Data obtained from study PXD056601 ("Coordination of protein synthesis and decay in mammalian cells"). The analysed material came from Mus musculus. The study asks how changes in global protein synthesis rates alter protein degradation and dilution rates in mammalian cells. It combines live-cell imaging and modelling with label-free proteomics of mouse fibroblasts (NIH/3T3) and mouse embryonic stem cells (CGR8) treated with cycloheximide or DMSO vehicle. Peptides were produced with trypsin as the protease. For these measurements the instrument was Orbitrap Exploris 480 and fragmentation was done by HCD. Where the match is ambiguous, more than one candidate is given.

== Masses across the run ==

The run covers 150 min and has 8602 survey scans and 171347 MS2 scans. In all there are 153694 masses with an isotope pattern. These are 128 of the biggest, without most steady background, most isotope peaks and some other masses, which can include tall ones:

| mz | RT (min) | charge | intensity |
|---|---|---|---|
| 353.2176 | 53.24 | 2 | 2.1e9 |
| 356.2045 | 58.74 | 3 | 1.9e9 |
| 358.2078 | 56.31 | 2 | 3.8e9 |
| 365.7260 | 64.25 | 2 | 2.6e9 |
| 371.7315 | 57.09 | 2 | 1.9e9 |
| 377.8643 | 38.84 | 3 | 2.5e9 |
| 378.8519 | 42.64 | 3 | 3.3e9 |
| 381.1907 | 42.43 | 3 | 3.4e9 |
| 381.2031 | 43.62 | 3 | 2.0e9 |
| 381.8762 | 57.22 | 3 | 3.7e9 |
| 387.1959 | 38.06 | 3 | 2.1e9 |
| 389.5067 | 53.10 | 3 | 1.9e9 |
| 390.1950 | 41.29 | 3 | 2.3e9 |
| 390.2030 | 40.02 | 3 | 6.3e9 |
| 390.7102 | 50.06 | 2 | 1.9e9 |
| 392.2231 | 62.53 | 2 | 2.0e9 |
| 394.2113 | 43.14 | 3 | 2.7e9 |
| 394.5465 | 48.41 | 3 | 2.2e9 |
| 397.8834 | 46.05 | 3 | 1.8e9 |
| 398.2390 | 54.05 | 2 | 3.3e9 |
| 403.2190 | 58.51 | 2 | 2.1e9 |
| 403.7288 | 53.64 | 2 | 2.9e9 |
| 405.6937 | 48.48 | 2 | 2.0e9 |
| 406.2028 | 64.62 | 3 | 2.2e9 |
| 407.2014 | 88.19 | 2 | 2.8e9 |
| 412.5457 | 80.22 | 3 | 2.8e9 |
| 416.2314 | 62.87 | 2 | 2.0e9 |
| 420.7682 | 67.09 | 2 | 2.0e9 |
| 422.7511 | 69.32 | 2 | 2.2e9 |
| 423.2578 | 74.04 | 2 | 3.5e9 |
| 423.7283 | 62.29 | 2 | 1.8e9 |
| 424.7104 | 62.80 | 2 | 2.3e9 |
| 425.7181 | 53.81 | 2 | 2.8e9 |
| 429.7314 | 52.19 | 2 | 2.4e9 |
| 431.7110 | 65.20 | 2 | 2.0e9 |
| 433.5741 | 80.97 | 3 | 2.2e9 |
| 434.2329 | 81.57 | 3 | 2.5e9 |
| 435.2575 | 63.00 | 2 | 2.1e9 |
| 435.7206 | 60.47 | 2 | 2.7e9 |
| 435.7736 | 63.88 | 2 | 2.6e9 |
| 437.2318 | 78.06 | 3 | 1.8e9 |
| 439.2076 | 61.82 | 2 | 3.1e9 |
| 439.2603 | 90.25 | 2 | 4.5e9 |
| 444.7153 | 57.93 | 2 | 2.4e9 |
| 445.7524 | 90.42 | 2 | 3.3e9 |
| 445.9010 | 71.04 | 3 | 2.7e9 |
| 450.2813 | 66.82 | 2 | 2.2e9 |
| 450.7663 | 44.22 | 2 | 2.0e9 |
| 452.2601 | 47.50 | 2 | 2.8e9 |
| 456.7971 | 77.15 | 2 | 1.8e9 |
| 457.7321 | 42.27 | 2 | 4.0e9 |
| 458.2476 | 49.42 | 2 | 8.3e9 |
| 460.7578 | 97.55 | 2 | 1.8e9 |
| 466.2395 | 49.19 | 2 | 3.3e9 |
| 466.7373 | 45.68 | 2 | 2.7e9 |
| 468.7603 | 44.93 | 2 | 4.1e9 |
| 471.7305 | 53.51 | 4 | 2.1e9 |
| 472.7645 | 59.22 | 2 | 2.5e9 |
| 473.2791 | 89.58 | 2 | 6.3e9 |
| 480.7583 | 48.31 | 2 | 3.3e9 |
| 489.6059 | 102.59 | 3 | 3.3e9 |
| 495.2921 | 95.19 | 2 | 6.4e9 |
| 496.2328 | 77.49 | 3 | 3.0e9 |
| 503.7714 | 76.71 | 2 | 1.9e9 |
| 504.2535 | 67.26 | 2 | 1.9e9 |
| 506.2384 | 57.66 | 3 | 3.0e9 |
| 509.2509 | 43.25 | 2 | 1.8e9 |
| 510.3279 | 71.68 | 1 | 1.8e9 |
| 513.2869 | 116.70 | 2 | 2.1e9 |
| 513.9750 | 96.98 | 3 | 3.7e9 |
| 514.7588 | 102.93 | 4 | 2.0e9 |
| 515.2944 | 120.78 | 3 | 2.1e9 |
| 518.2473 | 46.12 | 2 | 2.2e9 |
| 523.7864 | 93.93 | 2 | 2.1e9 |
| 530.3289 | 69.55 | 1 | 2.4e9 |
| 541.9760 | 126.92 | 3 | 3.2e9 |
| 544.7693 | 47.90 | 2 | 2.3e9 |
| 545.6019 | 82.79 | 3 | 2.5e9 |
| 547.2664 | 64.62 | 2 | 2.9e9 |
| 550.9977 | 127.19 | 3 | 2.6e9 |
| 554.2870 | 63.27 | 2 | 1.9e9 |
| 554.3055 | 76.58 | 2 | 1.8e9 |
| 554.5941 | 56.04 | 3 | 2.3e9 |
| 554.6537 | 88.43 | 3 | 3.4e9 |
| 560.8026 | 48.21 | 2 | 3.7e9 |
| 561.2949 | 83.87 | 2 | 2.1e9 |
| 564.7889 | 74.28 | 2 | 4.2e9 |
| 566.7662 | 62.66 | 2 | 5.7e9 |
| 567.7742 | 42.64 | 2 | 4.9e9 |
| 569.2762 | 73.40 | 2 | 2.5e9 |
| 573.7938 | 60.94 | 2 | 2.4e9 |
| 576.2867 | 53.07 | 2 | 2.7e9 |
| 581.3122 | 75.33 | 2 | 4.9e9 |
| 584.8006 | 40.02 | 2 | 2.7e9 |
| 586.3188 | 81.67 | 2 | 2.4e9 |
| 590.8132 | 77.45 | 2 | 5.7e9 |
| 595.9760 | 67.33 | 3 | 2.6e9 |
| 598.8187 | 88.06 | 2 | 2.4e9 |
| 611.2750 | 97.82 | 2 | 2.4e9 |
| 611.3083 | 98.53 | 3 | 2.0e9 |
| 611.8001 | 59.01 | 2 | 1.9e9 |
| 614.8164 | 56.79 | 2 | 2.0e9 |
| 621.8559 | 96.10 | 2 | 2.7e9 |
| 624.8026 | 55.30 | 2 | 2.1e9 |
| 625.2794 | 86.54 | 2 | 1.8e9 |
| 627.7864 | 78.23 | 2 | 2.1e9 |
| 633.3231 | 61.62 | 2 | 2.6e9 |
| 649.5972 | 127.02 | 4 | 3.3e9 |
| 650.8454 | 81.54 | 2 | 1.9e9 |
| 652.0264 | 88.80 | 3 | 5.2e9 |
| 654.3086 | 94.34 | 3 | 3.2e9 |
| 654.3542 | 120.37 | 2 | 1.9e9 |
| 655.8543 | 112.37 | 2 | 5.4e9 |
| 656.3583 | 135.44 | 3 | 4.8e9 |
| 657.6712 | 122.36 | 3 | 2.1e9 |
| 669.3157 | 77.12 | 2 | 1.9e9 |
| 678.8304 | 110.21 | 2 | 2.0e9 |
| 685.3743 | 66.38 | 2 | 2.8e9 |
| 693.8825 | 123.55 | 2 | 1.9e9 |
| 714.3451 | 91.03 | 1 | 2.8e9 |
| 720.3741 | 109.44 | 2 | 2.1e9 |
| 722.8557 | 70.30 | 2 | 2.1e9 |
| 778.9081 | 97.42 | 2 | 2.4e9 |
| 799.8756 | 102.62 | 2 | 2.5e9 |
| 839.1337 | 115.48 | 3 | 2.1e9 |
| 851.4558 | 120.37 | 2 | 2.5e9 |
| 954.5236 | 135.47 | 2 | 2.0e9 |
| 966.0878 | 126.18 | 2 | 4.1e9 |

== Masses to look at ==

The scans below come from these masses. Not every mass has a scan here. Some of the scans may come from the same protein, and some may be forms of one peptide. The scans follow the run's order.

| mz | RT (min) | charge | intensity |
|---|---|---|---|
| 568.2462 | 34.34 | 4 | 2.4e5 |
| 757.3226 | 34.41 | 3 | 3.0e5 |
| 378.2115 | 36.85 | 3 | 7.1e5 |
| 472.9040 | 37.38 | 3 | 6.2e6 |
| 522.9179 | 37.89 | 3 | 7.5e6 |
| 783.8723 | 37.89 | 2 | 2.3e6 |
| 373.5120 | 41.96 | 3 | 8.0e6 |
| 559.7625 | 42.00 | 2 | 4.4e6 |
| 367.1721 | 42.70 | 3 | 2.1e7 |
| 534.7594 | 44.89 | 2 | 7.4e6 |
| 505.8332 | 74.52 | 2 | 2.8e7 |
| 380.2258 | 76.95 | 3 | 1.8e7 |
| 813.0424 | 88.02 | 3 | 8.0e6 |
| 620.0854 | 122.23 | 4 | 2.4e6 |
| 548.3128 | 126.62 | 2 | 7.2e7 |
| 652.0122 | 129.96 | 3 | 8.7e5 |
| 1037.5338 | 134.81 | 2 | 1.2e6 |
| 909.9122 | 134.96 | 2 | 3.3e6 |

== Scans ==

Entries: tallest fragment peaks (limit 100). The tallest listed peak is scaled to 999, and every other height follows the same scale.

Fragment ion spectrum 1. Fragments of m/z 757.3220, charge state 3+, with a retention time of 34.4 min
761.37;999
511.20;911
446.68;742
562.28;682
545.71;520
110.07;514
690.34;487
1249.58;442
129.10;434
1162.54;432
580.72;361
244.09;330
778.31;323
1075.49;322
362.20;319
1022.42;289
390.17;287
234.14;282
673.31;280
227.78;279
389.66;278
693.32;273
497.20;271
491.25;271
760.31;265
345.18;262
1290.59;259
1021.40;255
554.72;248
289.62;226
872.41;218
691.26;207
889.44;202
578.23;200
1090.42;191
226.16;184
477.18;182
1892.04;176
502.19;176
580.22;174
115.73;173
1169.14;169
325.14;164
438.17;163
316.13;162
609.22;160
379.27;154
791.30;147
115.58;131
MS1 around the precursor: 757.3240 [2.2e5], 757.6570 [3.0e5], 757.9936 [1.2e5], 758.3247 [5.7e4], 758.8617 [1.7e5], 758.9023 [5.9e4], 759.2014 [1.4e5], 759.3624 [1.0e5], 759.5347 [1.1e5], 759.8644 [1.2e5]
Proposed peptide: HSDHTAENESSGEQAQAEQSK - 99%
Protein: Limbin (Evc2, Q8K1G2)
Fragment matches: 761.37 y7, 511.20 b9++, 446.68 b8++, 562.28 y5, 545.71 b10-H2O++, 110.07 H immonium, 690.34 y6, 1249.58 y12, 129.10 y1-H2O, 1162.54 y11, 244.09 int. EN, 778.31 b7, 1075.49 y10, 362.20 y3, 234.14 y2, 673.31 y6-NH3, 389.66 b7++, 491.25 y4, 760.31 b7-H2O, 345.18 y3-NH3, 1021.40 b9, 554.72 b10++, 289.62 b5++, 872.41 y8-NH3, 691.26 b13++, 889.44 y8, 578.23 b5, 1090.42 b10-H2O, 477.18 b4, 502.19 b9-H2O++, 325.14 b6++, 438.17 b8-NH3++, 316.13 b6-H2O++

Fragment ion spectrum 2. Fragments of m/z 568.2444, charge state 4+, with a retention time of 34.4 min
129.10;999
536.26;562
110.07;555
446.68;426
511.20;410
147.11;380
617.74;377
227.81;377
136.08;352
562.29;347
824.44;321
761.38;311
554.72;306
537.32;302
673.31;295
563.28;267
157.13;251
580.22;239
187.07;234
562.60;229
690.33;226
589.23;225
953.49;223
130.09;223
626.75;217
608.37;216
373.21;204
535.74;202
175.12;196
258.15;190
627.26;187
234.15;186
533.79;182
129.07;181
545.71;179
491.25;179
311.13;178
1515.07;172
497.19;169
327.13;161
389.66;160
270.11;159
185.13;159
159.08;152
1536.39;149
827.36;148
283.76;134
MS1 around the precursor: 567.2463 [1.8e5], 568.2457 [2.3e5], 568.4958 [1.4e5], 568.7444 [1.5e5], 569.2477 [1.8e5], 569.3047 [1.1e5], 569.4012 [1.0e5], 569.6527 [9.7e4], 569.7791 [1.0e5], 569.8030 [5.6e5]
Same neutral mass as scan 1, at another charge and at about the same time. Shared peaks include scan 1's b7++, b8++, b9++, b10++, y2, y4, y5 and y7.
Proposed peptide: HSDHTAENESSGEQAQAEQSK - 99%
Protein: Limbin (Evc2, Q8K1G2)
Fragment matches: 129.10 y1-H2O, 110.07 H immonium, 446.68 b8++, 511.20 b9++, 147.11 y1, 617.74 b12-H2O++, 562.29 y5, 761.38 y7, 554.72 b10++, 673.31 y6-NH3, 589.23 b11-H2O++, 130.09 y1-NH3, 626.75 b12++, 234.15 y2, 545.71 b10-H2O++, 491.25 y4, 389.66 b7++

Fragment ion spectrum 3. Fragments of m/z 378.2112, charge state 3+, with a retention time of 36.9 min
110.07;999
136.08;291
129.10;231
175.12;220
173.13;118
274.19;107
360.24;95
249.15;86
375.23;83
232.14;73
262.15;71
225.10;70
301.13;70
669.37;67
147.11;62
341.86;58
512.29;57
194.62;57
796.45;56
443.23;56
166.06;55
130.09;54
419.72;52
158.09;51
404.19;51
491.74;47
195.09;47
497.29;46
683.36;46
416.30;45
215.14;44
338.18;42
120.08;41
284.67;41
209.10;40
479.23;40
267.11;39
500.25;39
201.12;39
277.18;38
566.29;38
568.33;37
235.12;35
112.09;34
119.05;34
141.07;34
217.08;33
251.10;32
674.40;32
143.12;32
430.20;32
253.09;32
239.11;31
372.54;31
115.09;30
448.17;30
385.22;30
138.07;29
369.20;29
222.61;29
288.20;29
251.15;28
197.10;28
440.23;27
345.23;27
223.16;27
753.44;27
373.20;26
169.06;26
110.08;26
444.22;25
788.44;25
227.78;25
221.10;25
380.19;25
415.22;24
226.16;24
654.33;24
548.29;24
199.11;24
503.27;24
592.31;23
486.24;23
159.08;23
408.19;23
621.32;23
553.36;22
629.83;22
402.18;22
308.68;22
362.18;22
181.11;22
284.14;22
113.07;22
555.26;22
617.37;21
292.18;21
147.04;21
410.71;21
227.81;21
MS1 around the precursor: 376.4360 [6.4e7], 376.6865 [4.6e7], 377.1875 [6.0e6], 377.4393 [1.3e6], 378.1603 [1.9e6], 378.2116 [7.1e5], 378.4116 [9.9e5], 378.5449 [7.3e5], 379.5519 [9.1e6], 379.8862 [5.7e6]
Proposed peptide: HEIEAHLRK - 98%
Protein: Chondroitin sulfate N-acetylgalactosaminyltransferase 1 (Csgalnact1, Q8BJQ9)
Fragment matches: 110.07 H immonium, 129.10 y1-H2O, 147.11 y1, 130.09 y1-NH3, 416.30 y3, 267.11 b2, 277.18 y4++, 112.09 R-NH3 immonium, 239.11 a2, 372.54 precursor-NH3+++, 753.44 y6, 380.19 b3, 553.36 y4, 362.18 b3-H2O

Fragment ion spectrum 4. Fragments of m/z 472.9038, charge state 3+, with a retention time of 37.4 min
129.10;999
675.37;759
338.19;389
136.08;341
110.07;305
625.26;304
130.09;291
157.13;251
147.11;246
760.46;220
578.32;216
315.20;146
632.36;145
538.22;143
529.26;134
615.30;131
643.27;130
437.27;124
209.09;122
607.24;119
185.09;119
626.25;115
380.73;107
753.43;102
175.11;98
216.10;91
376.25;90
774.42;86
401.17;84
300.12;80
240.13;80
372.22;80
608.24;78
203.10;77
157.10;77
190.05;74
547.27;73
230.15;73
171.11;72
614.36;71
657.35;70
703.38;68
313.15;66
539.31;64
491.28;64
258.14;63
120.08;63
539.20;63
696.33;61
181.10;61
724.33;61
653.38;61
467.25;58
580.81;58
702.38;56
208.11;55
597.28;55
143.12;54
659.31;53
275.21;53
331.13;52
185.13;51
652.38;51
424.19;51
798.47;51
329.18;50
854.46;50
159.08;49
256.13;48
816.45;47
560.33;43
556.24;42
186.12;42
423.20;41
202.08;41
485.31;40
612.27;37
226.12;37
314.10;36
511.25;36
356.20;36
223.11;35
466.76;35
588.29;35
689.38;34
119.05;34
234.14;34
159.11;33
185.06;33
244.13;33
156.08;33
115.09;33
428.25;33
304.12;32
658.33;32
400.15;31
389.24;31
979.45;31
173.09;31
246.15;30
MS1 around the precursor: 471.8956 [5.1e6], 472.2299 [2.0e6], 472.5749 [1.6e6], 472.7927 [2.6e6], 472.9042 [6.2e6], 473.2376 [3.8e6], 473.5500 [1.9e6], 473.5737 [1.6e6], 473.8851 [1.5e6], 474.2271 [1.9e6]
Proposed peptide: QPSQDSVPSDTKK - 99%
Protein: Probable RNA-binding protein 19 (Rbm19, Q8R3C6)
Fragment matches: 129.10 y1-H2O, 675.37 y6, 338.19 y6++, 625.26 b6-H2O, 130.09 y1-NH3, 147.11 y1, 578.32 y5, 538.22 b5-H2O, 529.26 int. PSDTK, 643.27 b6, 209.09 b2-NH3, 376.25 y3, 300.12 int. PSD, 657.35 y6-H2O, 313.15 b3, 491.28 y4, 724.33 b7-H2O, 208.11 b2-H2O, 275.21 y2, 331.13 int. SQD, 424.19 b4-NH3, 329.18 y6-H2O++, 556.24 b5, 423.20 b4-H2O, 226.12 b2

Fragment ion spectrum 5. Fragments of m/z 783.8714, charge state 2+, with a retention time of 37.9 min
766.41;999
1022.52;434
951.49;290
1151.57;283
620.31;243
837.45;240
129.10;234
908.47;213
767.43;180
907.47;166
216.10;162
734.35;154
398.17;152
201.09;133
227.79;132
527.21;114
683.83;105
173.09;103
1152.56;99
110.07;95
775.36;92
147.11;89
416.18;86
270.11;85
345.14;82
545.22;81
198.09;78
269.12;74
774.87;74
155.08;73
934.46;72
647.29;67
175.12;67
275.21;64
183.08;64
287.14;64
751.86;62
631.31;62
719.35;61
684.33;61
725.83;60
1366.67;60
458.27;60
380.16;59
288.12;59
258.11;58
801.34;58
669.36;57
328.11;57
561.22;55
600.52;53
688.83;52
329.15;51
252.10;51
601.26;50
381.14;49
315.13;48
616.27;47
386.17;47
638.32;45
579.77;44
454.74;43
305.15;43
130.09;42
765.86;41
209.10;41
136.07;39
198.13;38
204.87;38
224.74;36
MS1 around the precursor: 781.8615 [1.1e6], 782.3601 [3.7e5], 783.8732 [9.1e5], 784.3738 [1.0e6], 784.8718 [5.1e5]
Proposed peptide: EASQEANAPGSSYKK - 99%
Protein: Probable RNA-binding protein 19 (Rbm19, Q8R3C6)
Fragment matches: 766.41 y7, 1022.52 y10, 951.49 y9, 1151.57 y11, 620.31 int. PGSSYK, 837.45 y8, 129.10 y1-H2O, 216.10 int. SQ, 398.17 b4-H2O, 201.09 b2, 527.21 b5-H2O, 683.83 y13++, 173.09 a2, 775.36 precursor-NH3++, 147.11 y1, 416.18 b4, 270.11 b3-H2O, 345.14 int. SQE, 545.22 b5, 198.09 int. SQ-H2O, 269.12 int. ASQ-H2O, 774.87 precursor-H2O++, 155.08 int. PG, 934.46 y9-NH3, 275.21 y2, 183.08 b2-H2O, 287.14 int. ASQ, 631.31 y12-H2O++, 719.35 y14++, 1366.67 y13, 288.12 b3, 258.11 int. QE, 801.34 b8, 669.36 y6, 329.15 int. QEA, 315.13 int. EAN, 386.17 int. EANA, 130.09 y1-NH3, 136.07 Y immonium

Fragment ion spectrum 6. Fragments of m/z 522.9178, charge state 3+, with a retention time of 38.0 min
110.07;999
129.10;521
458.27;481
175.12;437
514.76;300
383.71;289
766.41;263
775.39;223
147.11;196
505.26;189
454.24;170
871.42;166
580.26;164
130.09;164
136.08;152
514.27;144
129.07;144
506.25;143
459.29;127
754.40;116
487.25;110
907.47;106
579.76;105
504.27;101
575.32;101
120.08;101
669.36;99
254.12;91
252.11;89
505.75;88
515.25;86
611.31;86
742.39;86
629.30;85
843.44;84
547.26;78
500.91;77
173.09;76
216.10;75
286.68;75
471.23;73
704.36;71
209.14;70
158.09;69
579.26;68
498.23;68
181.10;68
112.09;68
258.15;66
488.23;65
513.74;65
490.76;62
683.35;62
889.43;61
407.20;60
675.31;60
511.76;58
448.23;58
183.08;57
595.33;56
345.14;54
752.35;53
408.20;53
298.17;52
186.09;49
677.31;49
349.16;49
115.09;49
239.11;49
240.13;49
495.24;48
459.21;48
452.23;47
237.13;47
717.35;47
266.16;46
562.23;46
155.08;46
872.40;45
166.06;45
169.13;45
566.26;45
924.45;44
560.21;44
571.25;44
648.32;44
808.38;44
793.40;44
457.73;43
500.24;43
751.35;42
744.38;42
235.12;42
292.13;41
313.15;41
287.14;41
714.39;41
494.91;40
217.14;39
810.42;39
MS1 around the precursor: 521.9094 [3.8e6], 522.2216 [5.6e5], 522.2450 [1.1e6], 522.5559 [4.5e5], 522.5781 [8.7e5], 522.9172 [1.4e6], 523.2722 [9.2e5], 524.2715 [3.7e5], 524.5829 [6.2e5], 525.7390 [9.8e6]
Same neutral mass as scan 5, in a different charge state and at about the same time. The peaks in common include scan 5's y1, y6 and y7.
Proposed peptide: EASQEANAPGSSYKK - 90%
Protein: Probable RNA-binding protein 19 (Rbm19, Q8R3C6)
Fragment matches: 129.10 y1-H2O, 383.71 y7++, 766.41 y7, 147.11 y1, 130.09 y1-NH3, 136.08 Y immonium, 669.36 y6, 173.09 a2, 675.31 y13-NH3++, 511.76 y10++, 183.08 b2-H2O
Likely interfering peptide: NRAEASLER, charge 2, m/z 523.27; its peaks: 175.12 y1, 504.27 y4, 575.32 y5, 629.30 b6, 742.39 b7, 775.39 y7, 871.42 b8

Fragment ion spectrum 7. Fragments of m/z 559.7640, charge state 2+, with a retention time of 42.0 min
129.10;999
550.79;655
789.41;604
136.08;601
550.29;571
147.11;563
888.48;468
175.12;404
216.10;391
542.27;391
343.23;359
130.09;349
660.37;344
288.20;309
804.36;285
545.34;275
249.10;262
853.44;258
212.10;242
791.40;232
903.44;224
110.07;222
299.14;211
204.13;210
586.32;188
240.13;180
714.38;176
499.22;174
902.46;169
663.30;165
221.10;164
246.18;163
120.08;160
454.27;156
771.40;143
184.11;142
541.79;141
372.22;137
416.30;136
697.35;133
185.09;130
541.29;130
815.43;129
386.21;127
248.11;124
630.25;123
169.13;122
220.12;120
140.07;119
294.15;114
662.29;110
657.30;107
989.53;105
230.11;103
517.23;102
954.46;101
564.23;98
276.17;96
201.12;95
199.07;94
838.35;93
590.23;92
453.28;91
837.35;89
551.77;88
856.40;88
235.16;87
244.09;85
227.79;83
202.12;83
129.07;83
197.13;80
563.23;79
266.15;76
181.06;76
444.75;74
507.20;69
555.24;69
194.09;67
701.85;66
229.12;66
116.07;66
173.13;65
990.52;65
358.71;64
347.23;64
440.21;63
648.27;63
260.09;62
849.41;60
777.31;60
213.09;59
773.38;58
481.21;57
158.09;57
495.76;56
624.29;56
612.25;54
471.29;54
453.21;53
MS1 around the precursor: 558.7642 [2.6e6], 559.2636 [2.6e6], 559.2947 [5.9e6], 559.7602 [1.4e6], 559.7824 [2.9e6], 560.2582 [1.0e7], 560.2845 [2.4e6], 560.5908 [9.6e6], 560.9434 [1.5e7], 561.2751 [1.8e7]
Proposed peptide: SQVFDHETR - 90%
Protein: Probable RNA-binding protein 19 (Rbm19, Q8R3C6)
Fragment matches: 175.12 y1, 216.10 b2, 542.27 y4, 804.36 y6, 903.44 y7, 110.07 H immonium, 120.08 F immonium, 657.30 y5, 276.17 y2, 199.07 b2-NH3, 158.09 y1-NH3
Likely interfering peptide: QTVEDEKLR, charge 2, m/z 559.29; its peaks: 230.11 b2, 288.20 y2, 416.30 y3, 545.34 y4, 660.37 y5, 789.41 y6, 888.48 y7

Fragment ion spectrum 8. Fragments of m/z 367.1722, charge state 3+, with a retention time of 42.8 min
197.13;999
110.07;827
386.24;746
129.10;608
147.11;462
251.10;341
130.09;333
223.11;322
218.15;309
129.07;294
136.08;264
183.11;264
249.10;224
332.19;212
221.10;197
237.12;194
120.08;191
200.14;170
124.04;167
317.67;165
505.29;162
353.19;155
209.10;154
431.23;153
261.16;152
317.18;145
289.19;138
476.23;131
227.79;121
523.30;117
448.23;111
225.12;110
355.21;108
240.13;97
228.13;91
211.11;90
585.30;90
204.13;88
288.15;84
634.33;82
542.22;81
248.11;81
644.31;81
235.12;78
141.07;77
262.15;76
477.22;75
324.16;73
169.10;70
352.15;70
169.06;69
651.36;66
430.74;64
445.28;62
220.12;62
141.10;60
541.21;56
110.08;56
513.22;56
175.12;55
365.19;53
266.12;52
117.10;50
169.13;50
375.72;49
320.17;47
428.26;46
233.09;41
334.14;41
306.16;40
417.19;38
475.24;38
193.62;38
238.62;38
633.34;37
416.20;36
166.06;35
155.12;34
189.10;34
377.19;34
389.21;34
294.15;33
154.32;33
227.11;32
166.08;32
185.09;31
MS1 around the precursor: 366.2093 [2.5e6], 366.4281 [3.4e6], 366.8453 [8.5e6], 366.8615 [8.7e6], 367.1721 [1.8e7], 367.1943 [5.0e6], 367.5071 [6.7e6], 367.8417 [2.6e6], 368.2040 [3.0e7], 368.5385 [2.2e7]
Proposed peptide: not identified

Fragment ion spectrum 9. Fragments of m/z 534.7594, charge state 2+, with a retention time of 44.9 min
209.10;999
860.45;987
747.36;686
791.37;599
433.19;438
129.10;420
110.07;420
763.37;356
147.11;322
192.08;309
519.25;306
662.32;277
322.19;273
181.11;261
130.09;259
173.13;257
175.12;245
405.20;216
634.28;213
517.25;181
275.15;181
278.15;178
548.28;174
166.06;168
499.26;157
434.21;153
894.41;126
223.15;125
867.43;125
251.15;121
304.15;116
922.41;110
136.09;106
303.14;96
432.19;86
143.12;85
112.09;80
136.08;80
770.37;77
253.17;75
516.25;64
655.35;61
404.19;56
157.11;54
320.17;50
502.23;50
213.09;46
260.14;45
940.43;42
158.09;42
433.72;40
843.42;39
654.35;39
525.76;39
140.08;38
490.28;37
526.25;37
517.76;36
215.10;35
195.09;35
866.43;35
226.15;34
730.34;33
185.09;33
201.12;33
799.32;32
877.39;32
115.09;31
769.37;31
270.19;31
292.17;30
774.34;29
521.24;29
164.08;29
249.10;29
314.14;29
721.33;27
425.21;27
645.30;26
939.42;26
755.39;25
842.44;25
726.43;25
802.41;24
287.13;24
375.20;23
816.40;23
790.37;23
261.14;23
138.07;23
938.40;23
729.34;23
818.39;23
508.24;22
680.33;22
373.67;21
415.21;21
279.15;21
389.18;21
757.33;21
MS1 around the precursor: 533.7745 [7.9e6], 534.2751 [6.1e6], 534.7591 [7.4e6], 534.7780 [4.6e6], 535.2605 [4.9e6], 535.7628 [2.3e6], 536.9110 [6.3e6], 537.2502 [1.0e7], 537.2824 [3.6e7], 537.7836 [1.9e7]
Proposed peptide: IRYDNEMK - 98%
Protein: Transcription factor A, mitochondrial (Tfam, P40630)
Fragment matches: 791.37 b6, 129.10 y1-H2O, 763.37 a6, 147.11 y1, 662.32 b5, 130.09 y1-NH3, 278.15 y2, 548.28 b4, 894.41 a7, 922.41 b7, 112.09 R-NH3 immonium, 136.08 Y immonium, 253.17 b2-NH3, 260.14 y2-H2O, 525.76 precursor-H2O++, 526.25 precursor-NH3++, 799.32 y6, 270.19 b2, 774.34 b6-NH3, 521.24 y4, 645.30 b5-NH3, 938.40 y7-NH3, 389.18 y3-H2O

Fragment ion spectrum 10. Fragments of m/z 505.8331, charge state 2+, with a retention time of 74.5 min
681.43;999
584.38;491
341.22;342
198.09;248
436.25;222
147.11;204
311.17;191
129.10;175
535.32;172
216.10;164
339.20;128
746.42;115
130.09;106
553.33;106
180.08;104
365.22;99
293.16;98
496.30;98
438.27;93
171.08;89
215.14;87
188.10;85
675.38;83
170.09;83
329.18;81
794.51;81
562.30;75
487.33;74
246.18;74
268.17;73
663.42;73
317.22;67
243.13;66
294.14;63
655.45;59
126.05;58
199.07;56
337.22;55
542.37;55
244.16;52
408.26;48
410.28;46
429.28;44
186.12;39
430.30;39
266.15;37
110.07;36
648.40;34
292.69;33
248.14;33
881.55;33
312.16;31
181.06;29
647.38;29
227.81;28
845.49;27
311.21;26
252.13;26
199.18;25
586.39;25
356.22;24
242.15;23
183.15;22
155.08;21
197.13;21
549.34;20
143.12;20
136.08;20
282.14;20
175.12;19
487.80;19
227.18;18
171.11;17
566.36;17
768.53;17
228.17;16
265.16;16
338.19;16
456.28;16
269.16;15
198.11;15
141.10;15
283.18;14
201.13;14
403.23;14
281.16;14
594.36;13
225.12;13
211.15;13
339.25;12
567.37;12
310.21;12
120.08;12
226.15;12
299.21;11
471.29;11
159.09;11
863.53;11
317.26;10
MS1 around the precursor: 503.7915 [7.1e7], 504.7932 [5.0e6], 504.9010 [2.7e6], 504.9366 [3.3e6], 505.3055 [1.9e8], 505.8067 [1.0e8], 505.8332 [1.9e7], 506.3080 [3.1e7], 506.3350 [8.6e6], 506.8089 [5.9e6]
Proposed peptide: ELILLGKPK - 90%
Protein: Transcription factor A, mitochondrial (Tfam, P40630)
Fragment matches: 147.11 y1, 129.10 y1-H2O, 130.09 y1-NH3, 215.14 a2, 243.13 b2, 655.45 y6, 542.37 y5, 244.16 y2, 429.28 y4, 356.22 b3, 768.53 y7, 225.12 b2-H2O, 226.15 y2-H2O
Likely interfering peptide: QSLPPGLAVK, charge 2, m/z 505.30; its peaks: 216.10 b2, 246.18 y2, 317.22 y3, 329.18 b3, 430.30 y4, 487.33 y5, 584.38 y6, 681.43 y7, 794.51 y8, 881.55 y9

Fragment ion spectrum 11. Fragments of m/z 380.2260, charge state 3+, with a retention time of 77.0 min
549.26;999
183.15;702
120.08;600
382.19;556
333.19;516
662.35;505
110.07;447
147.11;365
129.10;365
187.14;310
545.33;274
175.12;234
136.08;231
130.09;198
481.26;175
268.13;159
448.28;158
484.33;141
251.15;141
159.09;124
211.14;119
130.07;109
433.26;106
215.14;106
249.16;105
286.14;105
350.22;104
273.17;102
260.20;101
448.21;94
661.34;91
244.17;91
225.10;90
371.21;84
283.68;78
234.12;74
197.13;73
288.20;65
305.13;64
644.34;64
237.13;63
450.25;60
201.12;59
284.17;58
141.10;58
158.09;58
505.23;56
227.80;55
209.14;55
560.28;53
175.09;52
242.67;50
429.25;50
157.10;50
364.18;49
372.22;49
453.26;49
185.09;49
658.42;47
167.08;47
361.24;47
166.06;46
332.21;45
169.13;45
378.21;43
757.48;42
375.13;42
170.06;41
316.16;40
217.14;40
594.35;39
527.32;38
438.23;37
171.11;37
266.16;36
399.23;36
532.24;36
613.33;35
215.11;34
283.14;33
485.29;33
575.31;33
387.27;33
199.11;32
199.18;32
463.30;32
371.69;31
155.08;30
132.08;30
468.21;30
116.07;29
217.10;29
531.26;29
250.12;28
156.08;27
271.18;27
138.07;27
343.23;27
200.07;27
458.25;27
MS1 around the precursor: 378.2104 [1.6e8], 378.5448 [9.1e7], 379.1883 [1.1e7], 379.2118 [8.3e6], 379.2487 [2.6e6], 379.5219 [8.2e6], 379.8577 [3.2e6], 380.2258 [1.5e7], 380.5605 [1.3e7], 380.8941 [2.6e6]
Proposed peptide: MLHVLPSTIK - 99%
Protein: Probable RNA-binding protein 19 (Rbm19, Q8R3C6)
Fragment matches: 382.19 b3, 110.07 H immonium, 147.11 y1, 129.10 y1-H2O, 545.33 y5, 130.09 y1-NH3, 481.26 b4, 268.13 int. PST-H2O, 448.28 y4, 286.14 int. PST, 350.22 int. LHV, 273.17 y5++, 260.20 y2, 364.18 b3-H2O, 453.26 a4, 658.42 y6, 361.24 y3, 757.48 y7, 217.14 a2, 594.35 b5, 527.32 y5-H2O, 463.30 int. LHVL, 343.23 y3-H2O

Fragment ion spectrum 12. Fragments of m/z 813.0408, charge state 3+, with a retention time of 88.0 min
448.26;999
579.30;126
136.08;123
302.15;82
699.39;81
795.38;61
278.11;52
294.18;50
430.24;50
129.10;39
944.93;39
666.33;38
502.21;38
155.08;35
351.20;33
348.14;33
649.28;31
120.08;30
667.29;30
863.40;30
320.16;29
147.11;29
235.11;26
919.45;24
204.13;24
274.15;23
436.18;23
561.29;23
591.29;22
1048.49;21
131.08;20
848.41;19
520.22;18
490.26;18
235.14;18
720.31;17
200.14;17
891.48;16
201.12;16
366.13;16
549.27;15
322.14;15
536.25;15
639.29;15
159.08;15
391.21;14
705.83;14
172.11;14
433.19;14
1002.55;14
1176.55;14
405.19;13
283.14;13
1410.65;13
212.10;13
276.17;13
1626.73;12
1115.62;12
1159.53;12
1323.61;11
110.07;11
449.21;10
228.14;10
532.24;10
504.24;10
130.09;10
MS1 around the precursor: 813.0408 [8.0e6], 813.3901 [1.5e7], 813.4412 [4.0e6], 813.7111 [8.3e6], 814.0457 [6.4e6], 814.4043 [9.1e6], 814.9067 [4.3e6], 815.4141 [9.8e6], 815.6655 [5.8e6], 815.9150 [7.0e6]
Proposed peptide: SAYNIYVSESFQEAKDDSAQGK - 99%
Protein: Transcription factor A, mitochondrial (Tfam, P40630)
Fragment matches: 136.08 Y immonium, 129.10 y1-H2O, 944.93 y17++, 120.08 F immonium, 863.40 y16++, 147.11 y1, 919.45 y9, 204.13 y2, 436.18 b4, 1048.49 y10, 131.08 a2, 848.41 y8, 490.26 y5, 720.31 y7, 549.27 b5, 322.14 b3, 159.08 b2, 705.83 y13++, 1176.55 y11, 1410.65 y13, 1626.73 y15, 1159.53 y11-NH3, 1323.61 y12, 532.24 b5-NH3, 130.09 y1-NH3

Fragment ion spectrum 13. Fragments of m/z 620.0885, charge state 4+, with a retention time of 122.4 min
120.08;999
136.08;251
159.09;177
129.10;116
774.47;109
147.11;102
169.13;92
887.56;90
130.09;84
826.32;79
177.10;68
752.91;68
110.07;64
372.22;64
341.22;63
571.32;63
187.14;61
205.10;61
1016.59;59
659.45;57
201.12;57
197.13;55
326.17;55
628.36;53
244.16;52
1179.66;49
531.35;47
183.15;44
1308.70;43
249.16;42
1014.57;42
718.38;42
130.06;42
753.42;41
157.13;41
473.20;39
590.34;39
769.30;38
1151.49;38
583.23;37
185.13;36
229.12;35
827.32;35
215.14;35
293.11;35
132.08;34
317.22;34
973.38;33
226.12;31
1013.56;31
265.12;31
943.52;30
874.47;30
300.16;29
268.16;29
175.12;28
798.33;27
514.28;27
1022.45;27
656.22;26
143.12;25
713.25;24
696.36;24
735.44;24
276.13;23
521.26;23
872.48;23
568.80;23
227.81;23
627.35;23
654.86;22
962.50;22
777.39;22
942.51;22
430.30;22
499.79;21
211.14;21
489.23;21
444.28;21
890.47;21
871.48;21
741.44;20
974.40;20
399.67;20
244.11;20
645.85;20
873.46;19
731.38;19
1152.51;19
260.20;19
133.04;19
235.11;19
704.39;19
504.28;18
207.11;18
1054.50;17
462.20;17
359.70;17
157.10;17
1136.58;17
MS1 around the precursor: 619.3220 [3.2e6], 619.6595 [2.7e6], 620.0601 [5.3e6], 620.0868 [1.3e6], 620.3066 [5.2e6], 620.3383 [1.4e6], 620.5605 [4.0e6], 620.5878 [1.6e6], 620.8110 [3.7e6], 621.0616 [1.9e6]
Proposed peptide: FHHVPLYLEWAPIGVFGAAPQK - 90%
Protein: Probable RNA-binding protein 19 (Rbm19, Q8R3C6)
Fragment matches: 120.08 F immonium, 136.08 Y immonium, 159.09 W immonium, 129.10 y1-H2O, 147.11 y1, 130.09 y1-NH3, 110.07 H immonium, 372.22 y3, 571.32 y6, 718.38 y7, 874.47 y9, 268.16 int. PIG, 276.13 int. FGA, 521.26 b4, 568.80 b9++, 871.48 b15-H2O++, 504.28 b8++, 359.70 y7++, 1136.58 b9

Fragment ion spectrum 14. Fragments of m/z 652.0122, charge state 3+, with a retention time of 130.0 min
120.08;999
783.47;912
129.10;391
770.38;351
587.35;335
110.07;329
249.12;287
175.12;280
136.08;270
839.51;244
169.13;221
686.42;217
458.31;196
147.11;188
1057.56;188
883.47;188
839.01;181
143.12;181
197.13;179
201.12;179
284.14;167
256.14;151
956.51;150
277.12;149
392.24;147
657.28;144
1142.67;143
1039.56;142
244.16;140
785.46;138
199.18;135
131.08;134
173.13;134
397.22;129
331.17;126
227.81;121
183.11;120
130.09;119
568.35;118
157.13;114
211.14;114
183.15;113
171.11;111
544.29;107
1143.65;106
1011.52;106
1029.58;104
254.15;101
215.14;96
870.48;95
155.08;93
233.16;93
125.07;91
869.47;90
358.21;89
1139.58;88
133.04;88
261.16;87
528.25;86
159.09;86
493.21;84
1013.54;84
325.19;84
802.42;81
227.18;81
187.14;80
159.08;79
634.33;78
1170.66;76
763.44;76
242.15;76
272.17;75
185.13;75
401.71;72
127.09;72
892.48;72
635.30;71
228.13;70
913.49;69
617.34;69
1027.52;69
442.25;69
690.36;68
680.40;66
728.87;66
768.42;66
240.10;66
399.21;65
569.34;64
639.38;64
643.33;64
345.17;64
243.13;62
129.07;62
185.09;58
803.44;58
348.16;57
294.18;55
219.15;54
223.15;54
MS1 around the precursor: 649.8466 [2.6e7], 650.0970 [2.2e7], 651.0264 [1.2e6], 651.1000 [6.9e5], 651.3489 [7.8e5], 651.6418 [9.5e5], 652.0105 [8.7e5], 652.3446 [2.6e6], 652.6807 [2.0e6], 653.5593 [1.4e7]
Proposed peptide: SAPWLFLQQILEEHSR - 99%
Protein: Limbin (Evc2, Q8K1G2)
Fragment matches: 120.08 F immonium, 770.38 y6, 110.07 H immonium, 175.12 y1, 883.47 y7, 131.08 a2, 397.22 int. PWL, 544.29 int. PWLF, 1011.52 y8, 1139.58 y9, 528.25 y4, 159.09 W immonium, 159.08 b2, 228.13 a3, 399.21 y3

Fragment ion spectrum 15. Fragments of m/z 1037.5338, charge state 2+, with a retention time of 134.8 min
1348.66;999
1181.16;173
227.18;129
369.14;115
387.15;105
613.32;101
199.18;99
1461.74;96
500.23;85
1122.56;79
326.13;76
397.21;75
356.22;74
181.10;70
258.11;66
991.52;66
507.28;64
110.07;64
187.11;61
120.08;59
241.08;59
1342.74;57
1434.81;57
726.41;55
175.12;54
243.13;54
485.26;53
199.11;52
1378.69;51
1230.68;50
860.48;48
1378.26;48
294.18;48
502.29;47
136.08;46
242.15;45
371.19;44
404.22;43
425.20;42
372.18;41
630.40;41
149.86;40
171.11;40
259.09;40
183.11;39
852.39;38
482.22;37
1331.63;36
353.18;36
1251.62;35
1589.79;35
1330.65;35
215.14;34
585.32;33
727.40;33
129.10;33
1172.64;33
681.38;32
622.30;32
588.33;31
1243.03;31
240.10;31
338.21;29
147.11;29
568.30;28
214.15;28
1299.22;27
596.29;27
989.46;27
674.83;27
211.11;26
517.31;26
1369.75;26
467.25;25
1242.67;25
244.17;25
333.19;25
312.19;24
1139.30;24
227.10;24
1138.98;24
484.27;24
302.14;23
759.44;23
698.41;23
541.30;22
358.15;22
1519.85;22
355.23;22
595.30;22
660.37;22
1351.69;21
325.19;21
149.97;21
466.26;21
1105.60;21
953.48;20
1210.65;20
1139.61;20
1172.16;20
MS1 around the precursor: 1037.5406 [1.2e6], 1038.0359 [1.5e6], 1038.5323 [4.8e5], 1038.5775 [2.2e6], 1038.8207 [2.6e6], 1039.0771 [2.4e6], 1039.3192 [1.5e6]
Proposed peptide: LLEEQLPEMMTELLASAR - 99%
Protein: CBP80/20-dependent translation initiation factor (Ctif, E9Q1U6)
Fragment matches: 1348.66 y12, 227.18 b2, 369.14 int. EEQ-H2O, 387.15 int. EEQ, 613.32 b5, 199.18 a2, 1461.74 y13, 500.23 int. LEEQ, 1122.56 y10, 356.22 b3, 258.11 int. EQ, 991.52 y9, 726.41 b6, 175.12 y1, 243.13 int. LE, 485.26 b4, 199.11 int. PE-CO, 860.48 y8, 242.15 int. QL, 371.19 int. EQL, 404.22 y4, 372.18 int. LEE, 630.40 y6, 1331.63 y12-NH3, 353.18 int. EQL-H2O, 1251.62 y11, 1589.79 y14, 1330.65 y12-H2O, 215.14 int. LE-CO, 585.32 a5, 240.10 int. EQ-H2O, 338.21 b3-H2O, 214.15 int. QL-CO, 596.29 b5-NH3, 674.83 y12++, 517.31 y5, 467.25 b4-H2O, 333.19 y3, 227.10 int. PE, 759.44 y7, 698.41 a6, 595.30 b5-H2O

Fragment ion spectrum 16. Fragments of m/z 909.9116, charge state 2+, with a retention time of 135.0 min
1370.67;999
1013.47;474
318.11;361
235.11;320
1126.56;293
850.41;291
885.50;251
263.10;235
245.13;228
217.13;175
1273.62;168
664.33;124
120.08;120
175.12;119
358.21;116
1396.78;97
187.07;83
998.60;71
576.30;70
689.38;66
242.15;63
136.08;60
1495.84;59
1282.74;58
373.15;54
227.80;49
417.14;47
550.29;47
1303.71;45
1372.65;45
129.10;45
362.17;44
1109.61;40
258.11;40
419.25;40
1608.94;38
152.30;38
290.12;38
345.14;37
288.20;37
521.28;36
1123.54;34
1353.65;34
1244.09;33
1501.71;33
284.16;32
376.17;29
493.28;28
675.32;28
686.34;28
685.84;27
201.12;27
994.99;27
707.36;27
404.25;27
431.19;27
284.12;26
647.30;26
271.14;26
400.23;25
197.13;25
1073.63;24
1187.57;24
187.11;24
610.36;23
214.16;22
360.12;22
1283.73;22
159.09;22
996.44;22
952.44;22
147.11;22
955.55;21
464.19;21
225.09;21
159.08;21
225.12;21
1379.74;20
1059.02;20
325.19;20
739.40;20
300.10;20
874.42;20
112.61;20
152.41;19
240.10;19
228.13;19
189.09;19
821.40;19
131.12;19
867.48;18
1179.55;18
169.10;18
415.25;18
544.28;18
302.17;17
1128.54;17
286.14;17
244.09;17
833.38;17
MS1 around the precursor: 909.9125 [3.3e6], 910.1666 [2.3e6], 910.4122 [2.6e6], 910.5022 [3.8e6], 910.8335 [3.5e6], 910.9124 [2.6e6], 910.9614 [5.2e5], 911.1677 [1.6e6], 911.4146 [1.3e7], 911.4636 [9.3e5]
Proposed peptide: ADMMPFLYWNMMLR - 99%
Protein: Sulfide:quinone oxidoreductase, mitochondrial (Sqor, Q9R112)
Fragment matches: 1370.67 y10, 1013.47 y7, 318.11 b3, 1126.56 y8, 850.41 y6, 245.13 int. PF, 217.13 int. PF-CO, 1273.62 y9, 664.33 y5, 120.08 F immonium, 175.12 y1, 358.21 int. PFL, 187.07 b2, 136.08 Y immonium, 419.25 y3, 290.12 a3, 288.20 y2, 521.28 int. PFLY, 1353.65 y10-NH3, 1501.71 y11, 376.17 int. MPF, 686.34 y10++ iso1, 685.84 y10++, 707.36 int. PFLYW, 647.30 y5-NH3, 159.09 W immonium, 996.44 y7-NH3, 464.19 int. YWN, 159.08 a2, 300.10 b3-H2O, 821.40 int. PFLYWN, 833.38 y6-NH3

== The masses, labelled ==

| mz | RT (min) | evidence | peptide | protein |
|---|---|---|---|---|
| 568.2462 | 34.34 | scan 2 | HSDHTAENESSGEQAQAEQSK | Evc2 |
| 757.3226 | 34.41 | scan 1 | HSDHTAENESSGEQAQAEQSK | Evc2 |
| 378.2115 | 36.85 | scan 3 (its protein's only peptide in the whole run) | HEIEAHLRK | Csgalnact1 (rests on one peptide) |
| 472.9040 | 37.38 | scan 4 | QPSQDSVPSDTKK | Rbm19 |
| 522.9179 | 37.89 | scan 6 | EASQEANAPGSSYKK | Rbm19 |
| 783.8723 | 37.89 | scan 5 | EASQEANAPGSSYKK | Rbm19 |
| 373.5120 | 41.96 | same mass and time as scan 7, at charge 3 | SQVFDHETR | Rbm19 |
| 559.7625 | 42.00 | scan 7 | SQVFDHETR | Rbm19 |
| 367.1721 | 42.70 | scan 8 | not assigned | - |
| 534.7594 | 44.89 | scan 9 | IRYDNEMK | Tfam |
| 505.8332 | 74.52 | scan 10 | ELILLGKPK | Tfam |
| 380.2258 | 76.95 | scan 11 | MLHVLPSTIK | Rbm19 |
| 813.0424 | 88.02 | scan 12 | SAYNIYVSESFQEAKDDSAQGK | Tfam |
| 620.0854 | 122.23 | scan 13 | FHHVPLYLEWAPIGVFGAAPQK | Rbm19 |
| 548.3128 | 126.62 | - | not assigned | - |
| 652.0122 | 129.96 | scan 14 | SAPWLFLQQILEEHSR | Evc2 |
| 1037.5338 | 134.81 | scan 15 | LLEEQLPEMMTELLASAR | Ctif |
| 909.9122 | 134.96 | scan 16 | ADMMPFLYWNMMLR | Sqor |

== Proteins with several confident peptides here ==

- Scans 1, 2 and 14: 2 peptides of Limbin (Evc2, Q8K1G2). These scans cover residues 677-692 and 1076-1096 of its 1220 residues.
- Scans 4, 5, 6, 7, 11 and 13: 5 peptides of Probable RNA-binding protein 19 (Rbm19, Q8R3C6). These scans cover residues 101-113, 470-479, 481-495, 534-542 and 644-665 of its 952 residues.
- Scans 9, 10 and 12: 3 peptides of Transcription factor A, mitochondrial (Tfam, P40630). These scans cover residues 147-155, 159-180 and 208-215 of its 243 residues.